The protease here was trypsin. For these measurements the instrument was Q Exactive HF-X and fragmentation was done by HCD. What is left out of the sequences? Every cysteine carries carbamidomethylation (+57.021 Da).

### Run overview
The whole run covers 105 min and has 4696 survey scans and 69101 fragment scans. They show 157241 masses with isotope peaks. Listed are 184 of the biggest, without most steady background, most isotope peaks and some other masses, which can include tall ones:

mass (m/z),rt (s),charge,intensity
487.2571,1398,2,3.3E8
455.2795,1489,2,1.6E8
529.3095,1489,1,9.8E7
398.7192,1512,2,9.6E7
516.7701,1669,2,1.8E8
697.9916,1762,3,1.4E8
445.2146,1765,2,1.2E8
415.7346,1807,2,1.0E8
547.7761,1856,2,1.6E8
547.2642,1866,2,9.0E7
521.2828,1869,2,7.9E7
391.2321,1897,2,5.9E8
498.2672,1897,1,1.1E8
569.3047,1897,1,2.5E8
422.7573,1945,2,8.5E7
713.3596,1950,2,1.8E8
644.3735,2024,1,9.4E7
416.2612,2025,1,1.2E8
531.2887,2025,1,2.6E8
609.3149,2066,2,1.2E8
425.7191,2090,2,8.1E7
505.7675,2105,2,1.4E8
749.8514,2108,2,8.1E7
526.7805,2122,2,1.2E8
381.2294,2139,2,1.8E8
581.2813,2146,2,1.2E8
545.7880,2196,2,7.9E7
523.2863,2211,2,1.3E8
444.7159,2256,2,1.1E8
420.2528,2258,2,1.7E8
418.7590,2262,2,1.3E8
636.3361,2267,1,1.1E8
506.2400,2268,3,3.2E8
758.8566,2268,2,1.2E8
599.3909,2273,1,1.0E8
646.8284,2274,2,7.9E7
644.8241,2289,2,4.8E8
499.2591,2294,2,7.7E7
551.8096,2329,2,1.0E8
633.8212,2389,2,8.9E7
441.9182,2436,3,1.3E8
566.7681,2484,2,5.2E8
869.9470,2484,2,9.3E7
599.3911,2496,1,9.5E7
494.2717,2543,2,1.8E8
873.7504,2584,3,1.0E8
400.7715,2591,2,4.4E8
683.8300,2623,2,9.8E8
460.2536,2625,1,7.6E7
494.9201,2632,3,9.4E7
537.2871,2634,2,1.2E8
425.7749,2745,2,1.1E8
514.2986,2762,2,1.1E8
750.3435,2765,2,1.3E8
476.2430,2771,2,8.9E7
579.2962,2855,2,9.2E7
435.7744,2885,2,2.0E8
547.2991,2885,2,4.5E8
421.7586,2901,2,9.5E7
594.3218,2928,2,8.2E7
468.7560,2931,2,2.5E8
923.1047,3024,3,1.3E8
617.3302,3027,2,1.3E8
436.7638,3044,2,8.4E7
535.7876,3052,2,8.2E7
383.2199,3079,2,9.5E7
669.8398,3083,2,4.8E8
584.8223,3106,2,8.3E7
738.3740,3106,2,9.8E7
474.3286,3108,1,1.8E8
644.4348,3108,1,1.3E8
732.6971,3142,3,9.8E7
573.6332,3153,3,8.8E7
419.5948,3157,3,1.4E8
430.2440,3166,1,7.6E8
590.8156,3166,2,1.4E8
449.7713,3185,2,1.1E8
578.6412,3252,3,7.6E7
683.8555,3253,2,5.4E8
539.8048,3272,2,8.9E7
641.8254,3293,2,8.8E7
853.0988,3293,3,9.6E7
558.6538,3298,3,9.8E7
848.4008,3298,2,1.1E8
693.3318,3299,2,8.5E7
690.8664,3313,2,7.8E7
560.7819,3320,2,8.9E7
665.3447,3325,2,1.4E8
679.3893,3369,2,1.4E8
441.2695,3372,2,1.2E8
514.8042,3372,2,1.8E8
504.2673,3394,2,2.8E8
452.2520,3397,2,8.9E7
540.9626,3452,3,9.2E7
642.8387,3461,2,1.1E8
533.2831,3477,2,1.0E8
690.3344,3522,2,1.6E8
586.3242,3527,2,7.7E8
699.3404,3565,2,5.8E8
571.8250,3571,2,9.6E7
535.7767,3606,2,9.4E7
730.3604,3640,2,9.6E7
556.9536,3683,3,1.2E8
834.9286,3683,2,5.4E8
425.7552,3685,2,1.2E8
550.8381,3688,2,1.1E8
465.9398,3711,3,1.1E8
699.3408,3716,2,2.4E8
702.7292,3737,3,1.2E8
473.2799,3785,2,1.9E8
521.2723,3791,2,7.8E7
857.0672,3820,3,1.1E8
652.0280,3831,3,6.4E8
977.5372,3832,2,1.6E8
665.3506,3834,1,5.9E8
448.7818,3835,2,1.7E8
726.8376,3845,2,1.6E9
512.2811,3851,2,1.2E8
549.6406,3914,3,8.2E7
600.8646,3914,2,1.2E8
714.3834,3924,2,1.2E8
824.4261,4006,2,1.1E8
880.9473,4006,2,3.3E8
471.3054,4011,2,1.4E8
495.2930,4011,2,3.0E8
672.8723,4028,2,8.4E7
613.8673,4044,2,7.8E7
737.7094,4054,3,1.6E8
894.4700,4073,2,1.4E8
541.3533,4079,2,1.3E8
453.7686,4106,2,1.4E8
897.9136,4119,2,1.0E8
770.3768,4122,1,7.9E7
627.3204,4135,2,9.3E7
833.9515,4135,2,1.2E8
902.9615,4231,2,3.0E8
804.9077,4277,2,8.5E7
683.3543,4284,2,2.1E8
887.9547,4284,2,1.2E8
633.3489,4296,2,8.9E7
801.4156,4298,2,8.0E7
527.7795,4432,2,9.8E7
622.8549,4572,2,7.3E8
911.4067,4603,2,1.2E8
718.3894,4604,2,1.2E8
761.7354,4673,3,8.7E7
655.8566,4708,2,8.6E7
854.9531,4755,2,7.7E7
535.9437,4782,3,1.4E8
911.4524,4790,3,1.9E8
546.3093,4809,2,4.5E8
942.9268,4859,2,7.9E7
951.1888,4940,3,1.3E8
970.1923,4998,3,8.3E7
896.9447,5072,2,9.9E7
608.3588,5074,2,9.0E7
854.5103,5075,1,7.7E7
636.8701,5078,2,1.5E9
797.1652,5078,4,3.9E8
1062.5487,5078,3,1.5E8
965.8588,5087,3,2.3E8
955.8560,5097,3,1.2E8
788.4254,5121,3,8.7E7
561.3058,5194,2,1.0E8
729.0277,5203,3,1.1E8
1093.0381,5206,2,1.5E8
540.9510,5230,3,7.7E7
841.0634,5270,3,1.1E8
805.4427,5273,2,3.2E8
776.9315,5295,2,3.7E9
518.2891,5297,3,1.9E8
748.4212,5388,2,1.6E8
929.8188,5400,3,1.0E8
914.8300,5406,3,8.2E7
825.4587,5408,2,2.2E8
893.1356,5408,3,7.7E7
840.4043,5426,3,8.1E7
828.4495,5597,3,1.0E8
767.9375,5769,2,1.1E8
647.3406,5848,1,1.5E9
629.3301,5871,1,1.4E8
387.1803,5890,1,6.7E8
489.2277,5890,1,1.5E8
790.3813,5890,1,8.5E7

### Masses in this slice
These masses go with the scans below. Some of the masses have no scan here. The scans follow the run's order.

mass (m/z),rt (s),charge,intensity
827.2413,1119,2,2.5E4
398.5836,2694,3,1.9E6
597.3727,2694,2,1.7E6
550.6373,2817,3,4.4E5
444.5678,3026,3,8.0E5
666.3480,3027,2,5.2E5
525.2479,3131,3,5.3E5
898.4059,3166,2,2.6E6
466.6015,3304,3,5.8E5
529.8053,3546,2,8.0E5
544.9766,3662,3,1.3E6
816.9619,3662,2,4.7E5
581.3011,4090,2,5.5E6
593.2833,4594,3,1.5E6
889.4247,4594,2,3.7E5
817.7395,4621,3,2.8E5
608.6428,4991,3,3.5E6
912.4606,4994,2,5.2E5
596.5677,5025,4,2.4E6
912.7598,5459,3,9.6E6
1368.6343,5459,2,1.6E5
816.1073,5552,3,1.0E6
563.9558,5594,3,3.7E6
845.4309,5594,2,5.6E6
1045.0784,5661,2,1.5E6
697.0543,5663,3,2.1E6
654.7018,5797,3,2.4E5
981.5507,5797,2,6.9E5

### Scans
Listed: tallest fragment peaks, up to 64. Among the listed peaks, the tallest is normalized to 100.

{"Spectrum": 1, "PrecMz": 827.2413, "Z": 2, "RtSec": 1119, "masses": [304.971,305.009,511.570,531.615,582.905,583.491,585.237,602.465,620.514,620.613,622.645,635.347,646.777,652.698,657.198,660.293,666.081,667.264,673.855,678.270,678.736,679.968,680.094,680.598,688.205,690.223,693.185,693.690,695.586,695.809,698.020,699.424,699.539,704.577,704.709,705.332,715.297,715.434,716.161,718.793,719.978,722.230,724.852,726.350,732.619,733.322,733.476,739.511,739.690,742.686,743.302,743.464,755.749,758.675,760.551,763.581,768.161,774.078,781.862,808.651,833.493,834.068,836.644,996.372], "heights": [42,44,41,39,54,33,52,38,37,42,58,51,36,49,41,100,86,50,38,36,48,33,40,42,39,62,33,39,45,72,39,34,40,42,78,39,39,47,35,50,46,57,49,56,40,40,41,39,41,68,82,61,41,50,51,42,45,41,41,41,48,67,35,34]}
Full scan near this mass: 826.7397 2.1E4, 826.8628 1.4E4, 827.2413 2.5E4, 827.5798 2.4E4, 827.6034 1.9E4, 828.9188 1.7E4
Peptide: no reliable match

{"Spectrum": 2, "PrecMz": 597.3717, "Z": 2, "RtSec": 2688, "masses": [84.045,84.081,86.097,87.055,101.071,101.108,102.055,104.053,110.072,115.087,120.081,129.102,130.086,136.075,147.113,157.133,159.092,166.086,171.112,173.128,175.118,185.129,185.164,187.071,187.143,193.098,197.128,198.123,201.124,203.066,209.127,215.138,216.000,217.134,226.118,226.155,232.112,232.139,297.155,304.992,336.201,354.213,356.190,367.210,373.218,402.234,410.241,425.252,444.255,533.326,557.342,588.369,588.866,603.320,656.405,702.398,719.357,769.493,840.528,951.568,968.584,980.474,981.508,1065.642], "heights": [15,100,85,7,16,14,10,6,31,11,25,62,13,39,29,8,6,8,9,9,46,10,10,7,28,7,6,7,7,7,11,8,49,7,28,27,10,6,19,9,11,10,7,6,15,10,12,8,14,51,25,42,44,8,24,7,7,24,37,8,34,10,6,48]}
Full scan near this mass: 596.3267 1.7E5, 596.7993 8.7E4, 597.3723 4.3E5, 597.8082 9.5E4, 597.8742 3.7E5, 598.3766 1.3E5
Peptide: KPQALVLAPTR - almost certain
Peak annotations:
- y1, 175.118
- y3, 373.218
- y4, 444.255
- y5, 557.342
- y6, 656.405
- y7, 769.493
- y8, 840.528
- y9, 968.584
- y10, 1065.642
- y10++, 533.326
- b2, 226.155
- b3, 354.213
- b4, 425.252
- y3-NH3, 356.190
- y9-NH3, 951.568
- b2-NH3, 209.127
- b3-H2O, 336.201
- a1, 101.108
- prec-H2O++, 588.369
- internal-AL-CO, 157.133
- internal-AL, 185.129
- internal-PQ-CO, 198.123
- internal-PQ, 226.118
- internal-PQA, 297.155
- internal-PQAL, 410.241
- immonium Q-NH3, 84.045
- immonium K-NH3, 84.081
- immonium L/I, 86.097
- immonium Q, 101.071
- prec-H2O++ iso1, 588.866

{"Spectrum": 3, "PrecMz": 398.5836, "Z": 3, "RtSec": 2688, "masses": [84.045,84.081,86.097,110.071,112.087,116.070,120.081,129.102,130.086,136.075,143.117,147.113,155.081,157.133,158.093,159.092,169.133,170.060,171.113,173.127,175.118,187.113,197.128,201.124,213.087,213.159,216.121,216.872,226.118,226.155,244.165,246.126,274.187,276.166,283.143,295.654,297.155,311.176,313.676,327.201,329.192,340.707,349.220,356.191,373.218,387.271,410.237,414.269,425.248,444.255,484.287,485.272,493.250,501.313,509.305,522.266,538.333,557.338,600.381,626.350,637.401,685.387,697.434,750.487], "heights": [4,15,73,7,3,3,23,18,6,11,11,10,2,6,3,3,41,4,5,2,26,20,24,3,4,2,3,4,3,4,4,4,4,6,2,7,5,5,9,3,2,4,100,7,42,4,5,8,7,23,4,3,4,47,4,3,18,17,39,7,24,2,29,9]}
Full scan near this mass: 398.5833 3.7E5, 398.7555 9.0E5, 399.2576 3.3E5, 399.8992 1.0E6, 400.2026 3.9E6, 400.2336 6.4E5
Same neutral mass as scan 2, in a different charge state and at about the same time. Recurring here: that scan's b2, b4, y1, y3, y4 and y5.
Peptide: KPQALVLAPTR - almost certain
Peak annotations:
- y1, 175.118
- y2, 276.166
- y3, 373.218
- y3++, 187.113
- y4, 444.255
- y5, 557.338
- b2, 226.155
- b4, 425.248
- b5, 538.333
- b6, 637.401
- b7, 750.487
- y1-NH3, 158.093
- y3-NH3, 356.191
- b10-H2O++, 501.313
- internal-LV, 213.159
- internal-PQ, 226.118
- internal-PQA, 297.155
- internal-PQAL, 410.237
- internal-PQALV, 509.305
- immonium Q-NH3, 84.045
- immonium K-NH3, 84.081
- immonium L/I, 86.097
- immonium R-NH3, 112.087

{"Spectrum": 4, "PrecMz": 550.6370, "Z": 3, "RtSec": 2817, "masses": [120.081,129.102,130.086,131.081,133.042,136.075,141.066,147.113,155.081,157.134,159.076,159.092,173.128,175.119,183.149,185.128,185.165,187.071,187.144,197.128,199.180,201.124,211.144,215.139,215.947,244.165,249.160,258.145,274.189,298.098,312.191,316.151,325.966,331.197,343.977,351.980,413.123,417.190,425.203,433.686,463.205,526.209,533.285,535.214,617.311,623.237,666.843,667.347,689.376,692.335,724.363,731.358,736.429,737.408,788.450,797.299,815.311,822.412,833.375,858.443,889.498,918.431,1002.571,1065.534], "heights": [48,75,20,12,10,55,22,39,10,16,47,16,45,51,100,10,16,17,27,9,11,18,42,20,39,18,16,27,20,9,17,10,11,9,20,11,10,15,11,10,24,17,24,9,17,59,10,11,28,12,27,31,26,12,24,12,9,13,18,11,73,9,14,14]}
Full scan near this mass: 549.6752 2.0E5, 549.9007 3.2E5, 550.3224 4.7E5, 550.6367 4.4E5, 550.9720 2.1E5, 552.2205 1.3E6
Peptide: TGVLTINSQPHVNAAK - about even
Peak annotations:
- y1, 147.113
- y10, 1065.534
- b2, 159.076
- b3, 258.145
- y1-H2O, 129.102
- y1-NH3, 130.086
- y2-NH3, 201.124
- y14-H2O++, 737.408
- b2-H2O, 141.066
- a2, 131.081

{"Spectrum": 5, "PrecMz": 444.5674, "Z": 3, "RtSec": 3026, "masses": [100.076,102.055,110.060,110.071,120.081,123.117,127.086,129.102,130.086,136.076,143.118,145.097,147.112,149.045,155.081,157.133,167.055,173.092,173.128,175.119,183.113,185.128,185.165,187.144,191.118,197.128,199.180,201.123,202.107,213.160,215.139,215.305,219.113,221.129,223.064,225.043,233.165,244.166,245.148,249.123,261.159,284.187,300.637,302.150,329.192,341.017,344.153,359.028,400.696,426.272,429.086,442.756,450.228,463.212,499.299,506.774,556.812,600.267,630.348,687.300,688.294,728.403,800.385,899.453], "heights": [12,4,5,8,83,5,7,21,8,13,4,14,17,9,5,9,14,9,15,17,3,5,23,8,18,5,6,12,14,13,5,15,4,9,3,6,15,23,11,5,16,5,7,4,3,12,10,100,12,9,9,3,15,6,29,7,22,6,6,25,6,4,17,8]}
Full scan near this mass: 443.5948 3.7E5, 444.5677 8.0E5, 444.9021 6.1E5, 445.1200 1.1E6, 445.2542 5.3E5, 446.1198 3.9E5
Peptide: ATFLVISHCQR - almost certain
Peak annotations:
- y1, 175.119
- y3, 463.212
- y4, 600.267
- y4++, 300.637
- y5, 687.300
- y5++, 344.153
- y6, 800.385
- y6++, 400.696
- y7, 899.453
- y7++, 450.228
- y8++, 506.774
- b2, 173.092
- b2-H2O, 155.081
- b3-H2O, 302.150
- a2, 145.097
- immonium H, 110.071
- immonium F, 120.081

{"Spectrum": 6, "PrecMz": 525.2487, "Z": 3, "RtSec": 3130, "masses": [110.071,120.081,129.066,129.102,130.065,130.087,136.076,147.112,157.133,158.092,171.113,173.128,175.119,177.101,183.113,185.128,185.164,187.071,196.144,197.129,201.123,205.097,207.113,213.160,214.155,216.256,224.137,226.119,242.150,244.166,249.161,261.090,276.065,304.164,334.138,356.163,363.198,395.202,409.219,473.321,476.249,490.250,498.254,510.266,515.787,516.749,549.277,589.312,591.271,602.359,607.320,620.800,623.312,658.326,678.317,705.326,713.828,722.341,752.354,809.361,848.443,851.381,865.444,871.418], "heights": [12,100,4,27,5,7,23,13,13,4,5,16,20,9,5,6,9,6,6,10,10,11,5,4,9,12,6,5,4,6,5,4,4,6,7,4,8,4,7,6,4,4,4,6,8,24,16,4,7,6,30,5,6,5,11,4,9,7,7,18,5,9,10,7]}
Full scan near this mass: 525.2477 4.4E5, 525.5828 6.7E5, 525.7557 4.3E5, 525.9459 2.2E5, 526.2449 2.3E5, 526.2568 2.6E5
Peptide: no reliable match

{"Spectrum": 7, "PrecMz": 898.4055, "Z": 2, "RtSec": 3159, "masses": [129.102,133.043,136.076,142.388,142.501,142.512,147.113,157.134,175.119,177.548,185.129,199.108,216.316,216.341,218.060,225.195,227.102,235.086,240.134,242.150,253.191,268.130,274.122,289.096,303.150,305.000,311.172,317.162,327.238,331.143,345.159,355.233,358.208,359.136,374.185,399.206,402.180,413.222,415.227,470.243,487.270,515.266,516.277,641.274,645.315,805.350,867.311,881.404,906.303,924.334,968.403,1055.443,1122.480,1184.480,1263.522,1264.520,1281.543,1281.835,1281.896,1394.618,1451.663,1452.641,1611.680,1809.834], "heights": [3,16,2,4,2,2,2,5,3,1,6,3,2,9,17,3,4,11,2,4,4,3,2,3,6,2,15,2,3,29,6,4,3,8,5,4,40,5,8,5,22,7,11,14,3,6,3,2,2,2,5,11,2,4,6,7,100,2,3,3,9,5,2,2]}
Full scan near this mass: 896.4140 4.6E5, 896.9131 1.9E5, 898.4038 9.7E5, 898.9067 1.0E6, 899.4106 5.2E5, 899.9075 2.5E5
Peptide: AICGLPESYCETGPNK - almost certain
Peak annotations:
- y1, 147.113
- y3, 358.208
- y4, 415.227
- y5, 516.277
- y6, 645.315
- y7, 805.350
- y8, 968.403
- y9, 1055.443
- y10, 1184.480
- y11, 1281.543
- y11++, 641.274
- y12, 1394.618
- y13, 1451.663
- y14, 1611.680
- b2, 185.129
- b3, 345.159
- b4, 402.180
- b5, 515.266
- y1-H2O, 129.102
- y11-H2O, 1263.522
- y11-NH3, 1264.520
- a2, 157.134
- a3, 317.162
- a4, 374.185
- a5, 487.270
- internal-PE-CO, 199.108
- internal-CG, 218.060
- internal-PE, 227.102
- internal-IC, 274.122
- internal-ICG, 331.143
- immonium C(cam), 133.043
- immonium Y, 136.076

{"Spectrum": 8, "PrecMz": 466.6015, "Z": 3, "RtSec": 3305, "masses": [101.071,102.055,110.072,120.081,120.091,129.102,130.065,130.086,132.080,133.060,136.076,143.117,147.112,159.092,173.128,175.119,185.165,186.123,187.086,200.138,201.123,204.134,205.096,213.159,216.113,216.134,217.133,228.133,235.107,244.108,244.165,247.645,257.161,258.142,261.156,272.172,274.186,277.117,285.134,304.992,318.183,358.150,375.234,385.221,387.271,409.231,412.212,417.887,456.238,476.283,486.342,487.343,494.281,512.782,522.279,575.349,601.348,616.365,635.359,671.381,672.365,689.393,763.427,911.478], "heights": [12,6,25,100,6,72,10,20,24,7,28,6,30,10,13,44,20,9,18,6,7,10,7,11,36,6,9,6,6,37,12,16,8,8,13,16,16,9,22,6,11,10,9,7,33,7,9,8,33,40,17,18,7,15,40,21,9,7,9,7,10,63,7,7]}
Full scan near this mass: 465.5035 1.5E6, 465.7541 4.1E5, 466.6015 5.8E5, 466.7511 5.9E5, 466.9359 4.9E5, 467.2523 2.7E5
Peptide: IRDHLFELVQK - almost certain
Peak annotations:
- y1, 147.112
- y4++, 244.165
- y5, 616.365
- y6, 763.427
- b3, 385.221
- b4, 522.279
- b5, 635.359
- b5++, 318.183
- b7, 911.478
- b7++, 456.238
- b8++, 512.782
- y1-H2O, 129.102
- y1-NH3, 130.086
- y2-H2O, 257.161
- y2-NH3, 258.142
- a4, 494.281
- immonium Q, 101.071
- immonium E, 102.055
- immonium H, 110.072
- immonium F, 120.081

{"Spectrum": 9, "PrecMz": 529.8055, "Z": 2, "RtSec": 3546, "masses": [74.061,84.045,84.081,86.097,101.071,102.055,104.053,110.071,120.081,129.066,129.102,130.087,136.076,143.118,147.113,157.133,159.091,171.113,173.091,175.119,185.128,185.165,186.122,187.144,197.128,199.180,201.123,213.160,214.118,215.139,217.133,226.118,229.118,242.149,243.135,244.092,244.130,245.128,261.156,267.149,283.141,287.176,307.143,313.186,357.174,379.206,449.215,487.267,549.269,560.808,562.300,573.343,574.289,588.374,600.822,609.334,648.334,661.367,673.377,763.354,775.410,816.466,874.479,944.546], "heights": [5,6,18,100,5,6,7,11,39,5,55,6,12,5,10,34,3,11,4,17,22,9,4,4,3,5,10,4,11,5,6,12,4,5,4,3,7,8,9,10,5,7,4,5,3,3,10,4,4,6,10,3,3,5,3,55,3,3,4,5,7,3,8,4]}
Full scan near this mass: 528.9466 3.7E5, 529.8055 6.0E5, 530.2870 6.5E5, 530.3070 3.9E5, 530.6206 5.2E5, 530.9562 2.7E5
Peptide: AIVNVIGMNK - almost certain
Peak annotations:
- y1, 147.113
- y2, 261.156
- y4, 449.215
- y5, 562.300
- y6, 661.367
- y7, 775.410
- y8, 874.479
- b2, 185.128
- y1-H2O, 129.102
- y1-NH3, 130.087
- y2-NH3, 244.130
- a2, 157.133
- internal-VNV, 313.186
- immonium K-NH3, 84.081
- immonium L/I, 86.097
- immonium M, 104.053

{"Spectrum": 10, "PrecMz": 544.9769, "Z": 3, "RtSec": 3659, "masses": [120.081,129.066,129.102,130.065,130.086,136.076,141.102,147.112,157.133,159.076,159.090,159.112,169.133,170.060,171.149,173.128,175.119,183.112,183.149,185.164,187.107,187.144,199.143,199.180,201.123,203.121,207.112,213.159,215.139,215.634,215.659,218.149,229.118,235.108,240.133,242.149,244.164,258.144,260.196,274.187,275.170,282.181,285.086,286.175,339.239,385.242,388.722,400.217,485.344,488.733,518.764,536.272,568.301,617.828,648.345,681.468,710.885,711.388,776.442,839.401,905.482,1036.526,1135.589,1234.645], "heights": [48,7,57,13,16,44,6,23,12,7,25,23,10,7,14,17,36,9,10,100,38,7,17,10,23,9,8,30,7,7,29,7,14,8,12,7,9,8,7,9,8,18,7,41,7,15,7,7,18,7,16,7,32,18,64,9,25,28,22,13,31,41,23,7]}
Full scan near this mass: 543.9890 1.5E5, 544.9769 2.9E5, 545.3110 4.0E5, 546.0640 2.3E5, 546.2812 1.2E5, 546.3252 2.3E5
Peptide: VISVVVMEKPNVYR - almost certain
Peak annotations:
- y1, 175.119
- y5, 648.345
- y6, 776.442
- y6++, 388.722
- y7, 905.482
- y8, 1036.526
- y8++, 518.764
- y9, 1135.589
- y9++, 568.301
- y10, 1234.645
- y10++, 617.828
- y12++, 710.885
- b2, 213.159
- b3-H2O, 282.181
- a2, 185.164
- internal-SV-CO, 159.112
- internal-VV-CO, 171.149
- internal-IS-CO, 173.128
- internal-IS-H2O, 183.112
- internal-SV, 187.107
- internal-VV, 199.143
- internal-IS, 201.123
- internal-EK-H2O, 240.133
- internal-EK, 258.144
- internal-SVV, 286.175
- internal-SVVV, 385.242
- immonium Y, 136.076
- y12++ iso1, 711.388

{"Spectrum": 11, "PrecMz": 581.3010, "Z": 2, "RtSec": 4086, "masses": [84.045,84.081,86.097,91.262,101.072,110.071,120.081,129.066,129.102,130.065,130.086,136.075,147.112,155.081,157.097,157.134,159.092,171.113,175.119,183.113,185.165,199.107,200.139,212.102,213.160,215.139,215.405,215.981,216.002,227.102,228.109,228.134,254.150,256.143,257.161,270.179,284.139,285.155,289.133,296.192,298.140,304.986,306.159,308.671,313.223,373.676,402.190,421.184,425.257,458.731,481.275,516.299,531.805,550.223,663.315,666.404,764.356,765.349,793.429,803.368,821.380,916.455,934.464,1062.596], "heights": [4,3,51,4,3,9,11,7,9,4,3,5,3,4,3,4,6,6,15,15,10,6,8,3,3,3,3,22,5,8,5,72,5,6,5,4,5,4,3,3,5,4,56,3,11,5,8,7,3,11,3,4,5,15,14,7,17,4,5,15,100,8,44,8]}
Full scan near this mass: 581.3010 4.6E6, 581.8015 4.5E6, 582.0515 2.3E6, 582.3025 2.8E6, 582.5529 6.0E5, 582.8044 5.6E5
Peptide: AGVLGTLEDMR - almost certain
Peak annotations:
- y1, 175.119
- y2, 306.159
- y3, 421.184
- y4, 550.223
- y5, 663.315
- y6, 764.356
- y7, 821.380
- y8, 934.464
- b2, 129.066
- b3, 228.134
- y2-NH3, 289.133
- y6-H2O++, 373.676
- y7-H2O, 803.368
- y7-H2O++, 402.190
- y8-H2O, 916.455
- y8-H2O++, 458.731
- b6-H2O, 481.275
- a2, 101.072
- a3, 200.139
- internal-GV-CO, 129.102
- internal-GV, 157.097
- internal-LG, 171.113
- internal-VL-CO, 185.165
- internal-VL, 213.160
- internal-TL, 215.139
- internal-GVL, 270.179
- immonium E-H2O, 84.045
- immonium L/I, 86.097

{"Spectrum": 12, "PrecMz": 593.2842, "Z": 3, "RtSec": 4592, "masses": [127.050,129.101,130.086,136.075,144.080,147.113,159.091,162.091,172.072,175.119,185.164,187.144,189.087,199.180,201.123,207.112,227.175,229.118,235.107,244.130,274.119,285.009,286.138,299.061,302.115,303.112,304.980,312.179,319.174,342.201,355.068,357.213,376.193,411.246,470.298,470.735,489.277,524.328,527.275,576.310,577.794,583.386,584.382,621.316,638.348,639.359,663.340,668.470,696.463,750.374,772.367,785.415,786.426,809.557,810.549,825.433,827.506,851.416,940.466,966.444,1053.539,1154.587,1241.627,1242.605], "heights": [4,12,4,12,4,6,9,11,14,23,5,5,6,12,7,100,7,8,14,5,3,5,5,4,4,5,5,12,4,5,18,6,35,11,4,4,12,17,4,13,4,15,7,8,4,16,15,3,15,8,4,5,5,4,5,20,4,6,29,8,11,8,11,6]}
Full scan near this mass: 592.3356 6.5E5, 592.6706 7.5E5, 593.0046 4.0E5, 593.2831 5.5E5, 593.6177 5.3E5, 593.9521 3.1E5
Peptide: SFGNMSTLDWDLVHR - almost certain
Peak annotations:
- y1, 175.119
- y2, 312.179
- y3, 411.246
- y4, 524.328
- y5, 639.359
- y6, 825.433
- y7, 940.466
- y7++, 470.735
- y8, 1053.539
- y8++, 527.275
- y9, 1154.587
- y9++, 577.794
- y10, 1241.627
- y10++, 621.316
- y13++, 772.367
- b2, 235.107
- b3-H2O, 274.119
- a2, 207.112
- internal-GN, 172.072
- internal-ST, 189.087
- internal-LD-CO, 201.123
- internal-LD, 229.118
- internal-DW, 302.115
- internal-GNM, 303.112
- immonium W, 159.091

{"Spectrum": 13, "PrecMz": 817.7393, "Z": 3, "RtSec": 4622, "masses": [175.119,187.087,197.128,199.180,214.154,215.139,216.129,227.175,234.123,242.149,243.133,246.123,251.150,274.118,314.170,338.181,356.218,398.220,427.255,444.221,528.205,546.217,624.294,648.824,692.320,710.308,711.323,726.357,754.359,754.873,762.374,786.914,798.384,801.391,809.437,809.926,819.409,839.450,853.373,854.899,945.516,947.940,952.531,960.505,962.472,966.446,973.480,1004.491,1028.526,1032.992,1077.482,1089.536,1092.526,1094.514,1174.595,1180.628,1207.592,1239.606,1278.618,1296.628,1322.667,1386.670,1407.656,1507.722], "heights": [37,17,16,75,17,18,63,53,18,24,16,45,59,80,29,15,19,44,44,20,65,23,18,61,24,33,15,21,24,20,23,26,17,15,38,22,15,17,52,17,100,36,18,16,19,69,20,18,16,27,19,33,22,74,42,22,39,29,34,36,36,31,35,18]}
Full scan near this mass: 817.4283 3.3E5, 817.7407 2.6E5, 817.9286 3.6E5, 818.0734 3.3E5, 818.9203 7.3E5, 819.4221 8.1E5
Peptide: SWLGLWNSPNPPEPESRDEIK - highly likely
Peak annotations:
- y8, 973.480
- y11, 1296.628
- y11++, 648.824
- y13, 1507.722
- y13++, 754.359
- y15++, 854.899
- y16++, 947.940
- y17++, 1004.491
- y18++, 1032.992
- y19++, 1089.536
- b2, 274.118
- b4, 444.221
- y11-H2O, 1278.618
- a2, 246.123

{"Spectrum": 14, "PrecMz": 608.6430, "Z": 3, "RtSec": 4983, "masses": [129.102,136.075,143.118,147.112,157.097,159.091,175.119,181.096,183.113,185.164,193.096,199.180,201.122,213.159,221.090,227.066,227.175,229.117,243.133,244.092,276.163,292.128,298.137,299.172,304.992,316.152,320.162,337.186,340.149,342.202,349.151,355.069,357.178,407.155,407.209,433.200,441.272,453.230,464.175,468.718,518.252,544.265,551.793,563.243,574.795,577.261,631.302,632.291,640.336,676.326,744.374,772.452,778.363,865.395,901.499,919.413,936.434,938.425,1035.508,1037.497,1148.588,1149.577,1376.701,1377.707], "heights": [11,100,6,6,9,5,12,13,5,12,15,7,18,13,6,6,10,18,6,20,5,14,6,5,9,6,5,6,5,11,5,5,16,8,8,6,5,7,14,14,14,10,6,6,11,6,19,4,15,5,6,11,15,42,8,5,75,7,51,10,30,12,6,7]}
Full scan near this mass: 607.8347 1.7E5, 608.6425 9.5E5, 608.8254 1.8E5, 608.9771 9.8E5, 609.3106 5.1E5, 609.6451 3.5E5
Peptide: VGYQN[Deamidated]IIVASFSHMTR - highly likely; else VGYQ[Deamidated]NIIVASFSHMTR - less likely
The peaks do not settle the modification site.
Peak annotations, assuming the first:
- y1, 175.119
- y2, 276.163
- y3, 407.209
- y4, 544.265
- y5, 631.302
- y5++, 316.152
- y6, 778.363
- y7, 865.395
- y7++, 433.200
- y8, 936.434
- y8++, 468.718
- y9, 1035.508
- y9++, 518.252
- y10, 1148.588
- y10++, 574.795
- y12, 1376.701
- b2, 157.097
- b3, 320.162
- b5, 563.243
- b6, 676.326
- y8-NH3, 919.413
- y13-NH3++, 744.374
- a2, 129.102
- internal-IV-CO, 185.164
- internal-GY-CO, 193.096
- internal-II-CO, 199.180
- internal-N[Deamidated]I-CO, 201.122
- internal-IV, 213.159
- internal-GY, 221.090
- internal-II, 227.175
- internal-N[Deamidated]I, 229.117
- internal-QN[Deamidated], 244.092
- internal-YQ, 292.128
- internal-N[Deamidated]II, 342.202
- internal-GYQ, 349.151
- internal-QN[Deamidated]I, 357.178
- internal-YQN[Deamidated], 407.155
- internal-N[Deamidated]IIV, 441.272
- internal-GYQN[Deamidated], 464.175
- immonium Y, 136.075
- y12 iso1, 1377.707

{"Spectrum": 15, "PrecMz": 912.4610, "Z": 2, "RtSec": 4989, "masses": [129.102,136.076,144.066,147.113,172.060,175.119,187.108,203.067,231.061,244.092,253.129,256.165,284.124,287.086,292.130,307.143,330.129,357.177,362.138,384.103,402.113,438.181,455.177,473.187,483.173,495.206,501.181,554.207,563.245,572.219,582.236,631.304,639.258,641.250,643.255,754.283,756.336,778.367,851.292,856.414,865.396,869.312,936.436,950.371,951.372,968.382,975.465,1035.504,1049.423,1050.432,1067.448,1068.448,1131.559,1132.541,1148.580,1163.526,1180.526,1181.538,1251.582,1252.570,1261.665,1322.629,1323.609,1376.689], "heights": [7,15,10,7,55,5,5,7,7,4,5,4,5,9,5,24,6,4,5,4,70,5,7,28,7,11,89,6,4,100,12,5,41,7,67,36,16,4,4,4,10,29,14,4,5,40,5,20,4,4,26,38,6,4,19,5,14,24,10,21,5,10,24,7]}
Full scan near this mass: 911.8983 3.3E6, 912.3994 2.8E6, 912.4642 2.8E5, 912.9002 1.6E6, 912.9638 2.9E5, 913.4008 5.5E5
The same neutral mass as scan 14, at another charge and at about the same time. Shared peaks include scan 14's y1, y5, y6, y7, y8, y9, y10 and y12.
Peptide: VGYQN[Deamidated]IIVASFSHMTR - highly likely
Peak annotations:
- y1, 175.119
- y5, 631.304
- y6, 778.367
- y7, 865.396
- y8, 936.436
- y9, 1035.504
- y10, 1148.580
- y11, 1261.665
- y12, 1376.689
- b5, 563.245
- y10-NH3, 1131.559
- a2, 129.102
- immonium Y, 136.076

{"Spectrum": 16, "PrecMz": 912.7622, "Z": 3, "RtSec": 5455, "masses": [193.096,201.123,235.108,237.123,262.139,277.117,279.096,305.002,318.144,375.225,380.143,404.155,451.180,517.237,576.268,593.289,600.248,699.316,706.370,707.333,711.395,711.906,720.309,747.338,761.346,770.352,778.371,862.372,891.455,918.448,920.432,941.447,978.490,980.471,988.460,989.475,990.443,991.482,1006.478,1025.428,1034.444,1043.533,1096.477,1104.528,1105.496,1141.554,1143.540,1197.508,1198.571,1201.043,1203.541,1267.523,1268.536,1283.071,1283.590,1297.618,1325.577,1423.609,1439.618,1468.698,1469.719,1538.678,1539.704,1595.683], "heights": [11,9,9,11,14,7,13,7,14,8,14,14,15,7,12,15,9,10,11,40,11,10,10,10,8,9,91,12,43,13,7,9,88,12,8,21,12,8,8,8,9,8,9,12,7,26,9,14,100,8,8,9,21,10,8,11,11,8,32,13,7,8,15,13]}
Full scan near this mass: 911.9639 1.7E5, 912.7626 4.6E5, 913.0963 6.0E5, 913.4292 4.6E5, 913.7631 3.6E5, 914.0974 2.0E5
Peptide: ATYDFELGHYAGNVGYSIANW[Dioxidation]LDK - highly likely
Peak annotations:
- y2, 262.139
- y3, 375.225
- y4, 593.289
- y5, 707.333
- y6, 778.371
- y7, 891.455
- y8, 978.490
- y9, 1141.554
- y10, 1198.571
- y11, 1297.618
- y13, 1468.698
- y16++, 920.432
- y20++, 1143.540
- y21++, 1201.043
- b4, 451.180
- b9, 1034.444
- b10, 1197.508
- b11, 1268.536
- b12, 1325.577
- b13, 1439.618
- b13++, 720.309
- b14, 1538.678
- b15, 1595.683
- y4-NH3, 576.268
- y6-NH3, 761.346
- b3-H2O, 318.144
- internal-SI, 201.123
- internal-YA, 235.108
- internal-FE, 277.117
- internal-YD, 279.096
- internal-TYD, 380.143
- internal-ANW[Dioxidation], 404.155
- internal-IANW[Dioxidation], 517.237

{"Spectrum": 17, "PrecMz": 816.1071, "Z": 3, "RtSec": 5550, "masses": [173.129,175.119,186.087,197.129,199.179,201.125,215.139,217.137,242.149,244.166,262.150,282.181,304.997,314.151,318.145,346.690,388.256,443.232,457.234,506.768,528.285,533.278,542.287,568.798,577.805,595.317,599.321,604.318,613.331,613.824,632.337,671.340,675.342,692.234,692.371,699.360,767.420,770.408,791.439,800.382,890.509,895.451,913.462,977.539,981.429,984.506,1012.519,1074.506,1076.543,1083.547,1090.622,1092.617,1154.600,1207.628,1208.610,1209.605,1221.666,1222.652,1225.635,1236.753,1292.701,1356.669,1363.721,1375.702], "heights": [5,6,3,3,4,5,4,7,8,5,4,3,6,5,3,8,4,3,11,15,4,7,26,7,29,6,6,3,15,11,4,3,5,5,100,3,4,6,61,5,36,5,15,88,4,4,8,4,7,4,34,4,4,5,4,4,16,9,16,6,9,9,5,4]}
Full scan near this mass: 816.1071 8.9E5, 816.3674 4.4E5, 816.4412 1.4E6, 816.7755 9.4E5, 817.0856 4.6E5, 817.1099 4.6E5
Peptide: ELKDEGAGLVAAAM[Oxidation]IAVVPGYISR - almost certain
Peak annotations:
- y1, 175.119
- y2, 262.150
- y5, 595.317
- y6, 692.371
- y6++, 346.690
- y7, 791.439
- y8, 890.509
- y11, 1221.666
- y12, 1292.701
- y13, 1363.721
- y15++, 767.420
- b8, 800.382
- b9, 913.462
- b9++, 457.234
- b10, 1012.519
- b10++, 506.768
- b11++, 542.287
- b12, 1154.600
- b12++, 577.805
- b13, 1225.635
- b13++, 613.331
- y6-NH3, 675.342
- b9-H2O, 895.451
- b11-H2O++, 533.278
- b12-H2O++, 568.798
- b13-H2O, 1207.628
- b13-NH3, 1208.610
- b13-H2O++, 604.318
- a2, 215.139
- internal-IS-CO, 173.129
- internal-GAG, 186.087
- internal-VP, 197.129
- internal-IS, 201.125
- internal-AGL, 242.149
- internal-PGY, 318.145
- b13-NH3 iso1, 1209.605

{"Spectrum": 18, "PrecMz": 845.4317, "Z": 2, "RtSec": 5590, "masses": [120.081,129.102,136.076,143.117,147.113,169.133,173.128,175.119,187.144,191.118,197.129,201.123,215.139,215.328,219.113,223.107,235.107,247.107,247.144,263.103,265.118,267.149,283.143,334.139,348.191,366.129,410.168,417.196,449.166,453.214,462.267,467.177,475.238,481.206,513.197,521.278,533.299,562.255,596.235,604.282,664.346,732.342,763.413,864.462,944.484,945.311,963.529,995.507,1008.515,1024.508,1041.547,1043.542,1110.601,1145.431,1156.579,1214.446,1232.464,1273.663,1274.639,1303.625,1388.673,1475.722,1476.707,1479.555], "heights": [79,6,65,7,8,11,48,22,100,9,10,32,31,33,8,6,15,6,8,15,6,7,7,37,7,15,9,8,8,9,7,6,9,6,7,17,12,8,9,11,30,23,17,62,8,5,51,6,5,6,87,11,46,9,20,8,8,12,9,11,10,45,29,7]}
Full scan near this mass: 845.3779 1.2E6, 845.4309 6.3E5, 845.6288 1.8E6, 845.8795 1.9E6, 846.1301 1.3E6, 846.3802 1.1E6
Peptide: TISDYFVTVMASSLR - almost certain
Peak annotations:
- y1, 175.119
- y4, 462.267
- y5, 533.299
- y6, 664.346
- y7, 763.413
- y8, 864.462
- y9, 963.529
- y10, 1110.601
- y11, 1273.663
- y13, 1475.722
- b2, 215.139
- b4, 417.196
- b2-H2O, 197.129
- b5-H2O, 562.255
- a2, 187.144
- internal-IS-CO, 173.128
- internal-IS, 201.123
- internal-FV, 247.144
- internal-FVT, 348.191
- internal-SDY, 366.129
- internal-SDYF, 513.197
- immonium F, 120.081
- immonium Y, 136.076

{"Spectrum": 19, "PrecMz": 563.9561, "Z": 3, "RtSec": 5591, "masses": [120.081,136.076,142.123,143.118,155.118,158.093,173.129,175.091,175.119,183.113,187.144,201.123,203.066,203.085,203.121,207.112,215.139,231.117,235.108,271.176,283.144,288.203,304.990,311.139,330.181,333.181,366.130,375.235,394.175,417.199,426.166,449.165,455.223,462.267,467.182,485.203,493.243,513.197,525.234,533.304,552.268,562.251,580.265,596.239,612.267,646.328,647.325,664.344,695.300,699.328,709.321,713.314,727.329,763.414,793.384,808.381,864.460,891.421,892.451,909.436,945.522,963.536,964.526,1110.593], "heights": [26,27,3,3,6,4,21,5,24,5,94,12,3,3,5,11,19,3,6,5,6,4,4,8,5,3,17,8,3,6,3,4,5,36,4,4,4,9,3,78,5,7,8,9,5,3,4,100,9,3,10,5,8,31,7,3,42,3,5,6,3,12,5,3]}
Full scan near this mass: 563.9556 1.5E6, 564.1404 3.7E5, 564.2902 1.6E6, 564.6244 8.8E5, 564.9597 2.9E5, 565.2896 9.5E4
The same neutral mass as scan 18, in a different charge state and at about the same time. Recurring here: that scan's y1, y4, y5, y6, y7, y8, y9 and y10.
Peptide: TISDYFVTVMASSLR - almost certain
Peak annotations:
- y1, 175.119
- y2, 288.203
- y3, 375.235
- y4, 462.267
- y5, 533.304
- y6, 664.344
- y7, 763.414
- y8, 864.460
- y9, 963.536
- y10, 1110.593
- b2, 215.139
- b4, 417.199
- b5, 580.265
- b6, 727.329
- y1-NH3, 158.093
- y2-NH3, 271.176
- y6-H2O, 646.328
- y9-H2O, 945.522
- b5-H2O, 562.251
- b6-H2O, 709.321
- b7-H2O, 808.381
- b8-H2O, 909.436
- a2, 187.144
- a5, 552.268
- internal-IS-CO, 173.129
- internal-MA-CO, 175.091
- internal-IS-H2O, 183.113
- internal-IS, 201.123
- internal-SD, 203.066
- internal-MA, 203.085
- internal-VM-CO, 203.121
- internal-VM, 231.117
- internal-YF-CO, 283.144
- internal-YF, 311.139
- internal-SDY, 366.130
- internal-DYF, 426.166
- internal-SDYF, 513.197
- internal-DYFV, 525.234
- immonium F, 120.081
- immonium Y, 136.076

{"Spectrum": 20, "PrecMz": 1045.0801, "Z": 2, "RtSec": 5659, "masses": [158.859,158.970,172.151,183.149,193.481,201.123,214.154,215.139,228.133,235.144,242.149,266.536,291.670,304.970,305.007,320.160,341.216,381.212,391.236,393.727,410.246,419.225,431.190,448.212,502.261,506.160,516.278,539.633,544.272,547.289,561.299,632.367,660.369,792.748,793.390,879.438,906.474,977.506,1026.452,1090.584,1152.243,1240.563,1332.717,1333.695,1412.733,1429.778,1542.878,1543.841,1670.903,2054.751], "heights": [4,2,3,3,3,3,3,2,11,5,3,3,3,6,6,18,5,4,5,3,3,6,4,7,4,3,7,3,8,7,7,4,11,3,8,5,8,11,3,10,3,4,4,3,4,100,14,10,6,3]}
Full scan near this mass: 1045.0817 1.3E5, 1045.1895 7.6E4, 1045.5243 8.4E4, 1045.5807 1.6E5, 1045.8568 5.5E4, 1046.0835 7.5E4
Peptide: VGYVQLPLQ[Deamidated]LAINTAQFGR - almost certain
Peak annotations:
- y7, 793.390
- y8, 906.474
- y9, 977.506
- y10, 1090.584
- y12, 1332.717
- y13, 1429.778
- y14, 1542.878
- y15, 1670.903
- b3, 320.160
- b4, 419.225
- b5, 547.289
- b6, 660.369
- y13-NH3, 1412.733
- internal-QL-CO, 214.154
- internal-VQ, 228.133
- internal-QL, 242.149
- internal-VQL, 341.216

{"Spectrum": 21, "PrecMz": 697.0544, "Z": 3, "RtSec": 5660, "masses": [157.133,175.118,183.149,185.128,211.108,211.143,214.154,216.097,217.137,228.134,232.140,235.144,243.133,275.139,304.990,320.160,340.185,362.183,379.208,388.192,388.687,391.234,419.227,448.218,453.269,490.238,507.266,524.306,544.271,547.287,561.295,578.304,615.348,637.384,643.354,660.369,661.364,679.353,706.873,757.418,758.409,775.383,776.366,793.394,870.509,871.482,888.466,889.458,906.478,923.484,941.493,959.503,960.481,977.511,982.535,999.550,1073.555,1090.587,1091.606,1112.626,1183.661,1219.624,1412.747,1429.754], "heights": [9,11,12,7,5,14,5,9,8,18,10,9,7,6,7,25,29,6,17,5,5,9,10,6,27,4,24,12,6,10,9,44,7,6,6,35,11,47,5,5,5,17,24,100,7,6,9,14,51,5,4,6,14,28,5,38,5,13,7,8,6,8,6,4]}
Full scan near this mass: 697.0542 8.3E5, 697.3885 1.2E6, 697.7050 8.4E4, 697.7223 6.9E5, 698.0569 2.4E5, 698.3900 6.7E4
Same neutral mass as scan 20, at another charge and at about the same time. The peaks in common include that scan's b3, b4, b5, b6, y7, y8, y9 and y10.
Peptide: VGYVQLPLQ[Deamidated]LAINTAQFGR - almost certain
Peak annotations:
- y1, 175.118
- y2, 232.140
- y3, 379.208
- y4, 507.266
- y5, 578.304
- y6, 679.353
- y7, 793.394
- y8, 906.478
- y9, 977.511
- y10, 1090.587
- b3, 320.160
- b4, 419.227
- b5, 547.287
- b6, 660.369
- b7, 757.418
- b8, 870.509
- b9, 999.550
- b10, 1112.626
- b11, 1183.661
- y3-NH3, 362.183
- y4-NH3, 490.238
- y7-H2O, 775.383
- y7-NH3, 776.366
- y7-H2O++, 388.192
- y7-NH3++, 388.687
- y8-H2O, 888.466
- y8-NH3, 889.458
- y9-H2O, 959.503
- y9-NH3, 960.481
- y13-NH3, 1412.747
- y13-NH3++, 706.873
- b9-NH3, 982.535
- a4, 391.234
- internal-LA-CO, 157.133
- internal-LP-CO, 183.149
- internal-LA, 185.128
- internal-LP, 211.143
- internal-NT, 216.097
- internal-VQ, 228.134
- internal-LQ[Deamidated], 243.133
- internal-PLQ[Deamidated], 340.185
- internal-GYVQ, 448.218
- internal-LPLQ[Deamidated], 453.269
- internal-PLQ[Deamidated]LA, 524.306

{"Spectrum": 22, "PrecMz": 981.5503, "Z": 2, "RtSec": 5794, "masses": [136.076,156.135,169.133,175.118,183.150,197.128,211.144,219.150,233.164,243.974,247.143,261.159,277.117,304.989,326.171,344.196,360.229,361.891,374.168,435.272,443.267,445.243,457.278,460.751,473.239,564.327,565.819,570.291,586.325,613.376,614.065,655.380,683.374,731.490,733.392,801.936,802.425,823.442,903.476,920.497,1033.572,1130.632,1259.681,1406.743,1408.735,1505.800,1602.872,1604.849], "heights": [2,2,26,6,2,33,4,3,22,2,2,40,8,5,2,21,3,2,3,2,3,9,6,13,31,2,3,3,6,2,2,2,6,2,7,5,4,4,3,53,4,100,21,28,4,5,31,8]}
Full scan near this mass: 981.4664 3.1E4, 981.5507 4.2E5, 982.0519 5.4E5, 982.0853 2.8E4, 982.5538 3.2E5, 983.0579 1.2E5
Peptide: LFVPVFEPLPPQYFIR - almost certain
Peak annotations:
- y1, 175.118
- y3, 435.272
- y6, 823.442
- y7, 920.497
- y8, 1033.572
- y9, 1130.632
- y9++, 565.819
- y10, 1259.681
- y11, 1406.743
- y12, 1505.800
- y13, 1602.872
- y13++, 801.936
- b2, 261.159
- b3, 360.229
- b4, 457.278
- y7-NH3, 903.476
- a2, 233.164
- internal-VP-CO, 169.133
- internal-PL-CO, 183.150
- internal-VP, 197.128
- internal-PL, 211.144
- internal-FV-CO, 219.150
- internal-FV, 247.143
- internal-FE, 277.117
- internal-FVP, 344.196
- internal-FEP, 374.168
- internal-FVPV, 443.267
- internal-PVFE, 473.239
- internal-PVFEP, 570.291
- internal-PVFEPL, 683.374
- immonium Y, 136.076

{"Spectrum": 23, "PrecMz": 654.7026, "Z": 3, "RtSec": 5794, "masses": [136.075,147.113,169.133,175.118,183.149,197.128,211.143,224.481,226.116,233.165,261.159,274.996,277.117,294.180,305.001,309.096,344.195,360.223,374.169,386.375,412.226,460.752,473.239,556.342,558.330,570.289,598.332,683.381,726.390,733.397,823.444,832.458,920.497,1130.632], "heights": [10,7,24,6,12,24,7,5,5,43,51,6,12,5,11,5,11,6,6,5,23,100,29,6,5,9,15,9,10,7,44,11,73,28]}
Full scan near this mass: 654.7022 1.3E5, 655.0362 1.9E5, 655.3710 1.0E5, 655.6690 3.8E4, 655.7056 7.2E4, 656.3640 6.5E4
Same neutral mass as scan 22, at another charge and at about the same time. Shared peaks include that scan's b2, b3, y1, y6, y7 and y9.
Peptide: LFVPVFEPLPPQYFIR - almost certain
Peak annotations:
- y1, 175.118
- y4, 598.332
- y5, 726.390
- y6, 823.444
- y6++, 412.226
- y7, 920.497
- y7++, 460.752
- y9, 1130.632
- b2, 261.159
- b3, 360.223
- b5, 556.342
- b7, 832.458
- a2, 233.165
- internal-VP-CO, 169.133
- internal-PL-CO, 183.149
- internal-VP, 197.128
- internal-PL, 211.143
- internal-PQ, 226.116
- internal-FE, 277.117
- internal-FVP, 344.195
- internal-FEP, 374.169
- internal-PVFE, 473.239
- internal-PVFEP, 570.289
- immonium Y, 136.075

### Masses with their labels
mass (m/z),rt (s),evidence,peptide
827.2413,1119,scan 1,unassigned
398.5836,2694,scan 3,KPQALVLAPTR
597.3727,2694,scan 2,KPQALVLAPTR
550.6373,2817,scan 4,TGVLTINSQPHVNAAK (uncertain)
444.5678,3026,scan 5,ATFLVISHCQR
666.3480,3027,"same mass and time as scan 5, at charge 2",ATFLVISHCQR
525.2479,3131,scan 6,unassigned
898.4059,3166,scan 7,AICGLPESYCETGPNK
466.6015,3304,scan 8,IRDHLFELVQK
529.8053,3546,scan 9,AIVNVIGMNK
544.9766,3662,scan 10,VISVVVMEKPNVYR
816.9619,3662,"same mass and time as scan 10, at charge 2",VISVVVMEKPNVYR
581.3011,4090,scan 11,AGVLGTLEDMR
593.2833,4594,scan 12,SFGNMSTLDWDLVHR
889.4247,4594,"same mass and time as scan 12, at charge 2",SFGNMSTLDWDLVHR
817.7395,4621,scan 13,SWLGLWNSPNPPEPESRDEIK
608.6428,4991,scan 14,VGYQN[Deamidated]IIVASFSHMTR (site uncertain)
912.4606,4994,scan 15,VGYQN[Deamidated]IIVASFSHMTR
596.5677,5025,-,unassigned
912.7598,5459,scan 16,ATYDFELGHYAGNVGYSIANW[Dioxidation]LDK
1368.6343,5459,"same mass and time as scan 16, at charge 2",ATYDFELGHYAGNVGYSIANW[Dioxidation]LDK
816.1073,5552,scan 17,ELKDEGAGLVAAAM[Oxidation]IAVVPGYISR
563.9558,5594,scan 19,TISDYFVTVMASSLR
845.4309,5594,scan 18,TISDYFVTVMASSLR
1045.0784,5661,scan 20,VGYVQLPLQ[Deamidated]LAINTAQFGR
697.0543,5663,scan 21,VGYVQLPLQ[Deamidated]LAINTAQFGR
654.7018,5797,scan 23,LFVPVFEPLPPQYFIR
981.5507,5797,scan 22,LFVPVFEPLPPQYFIR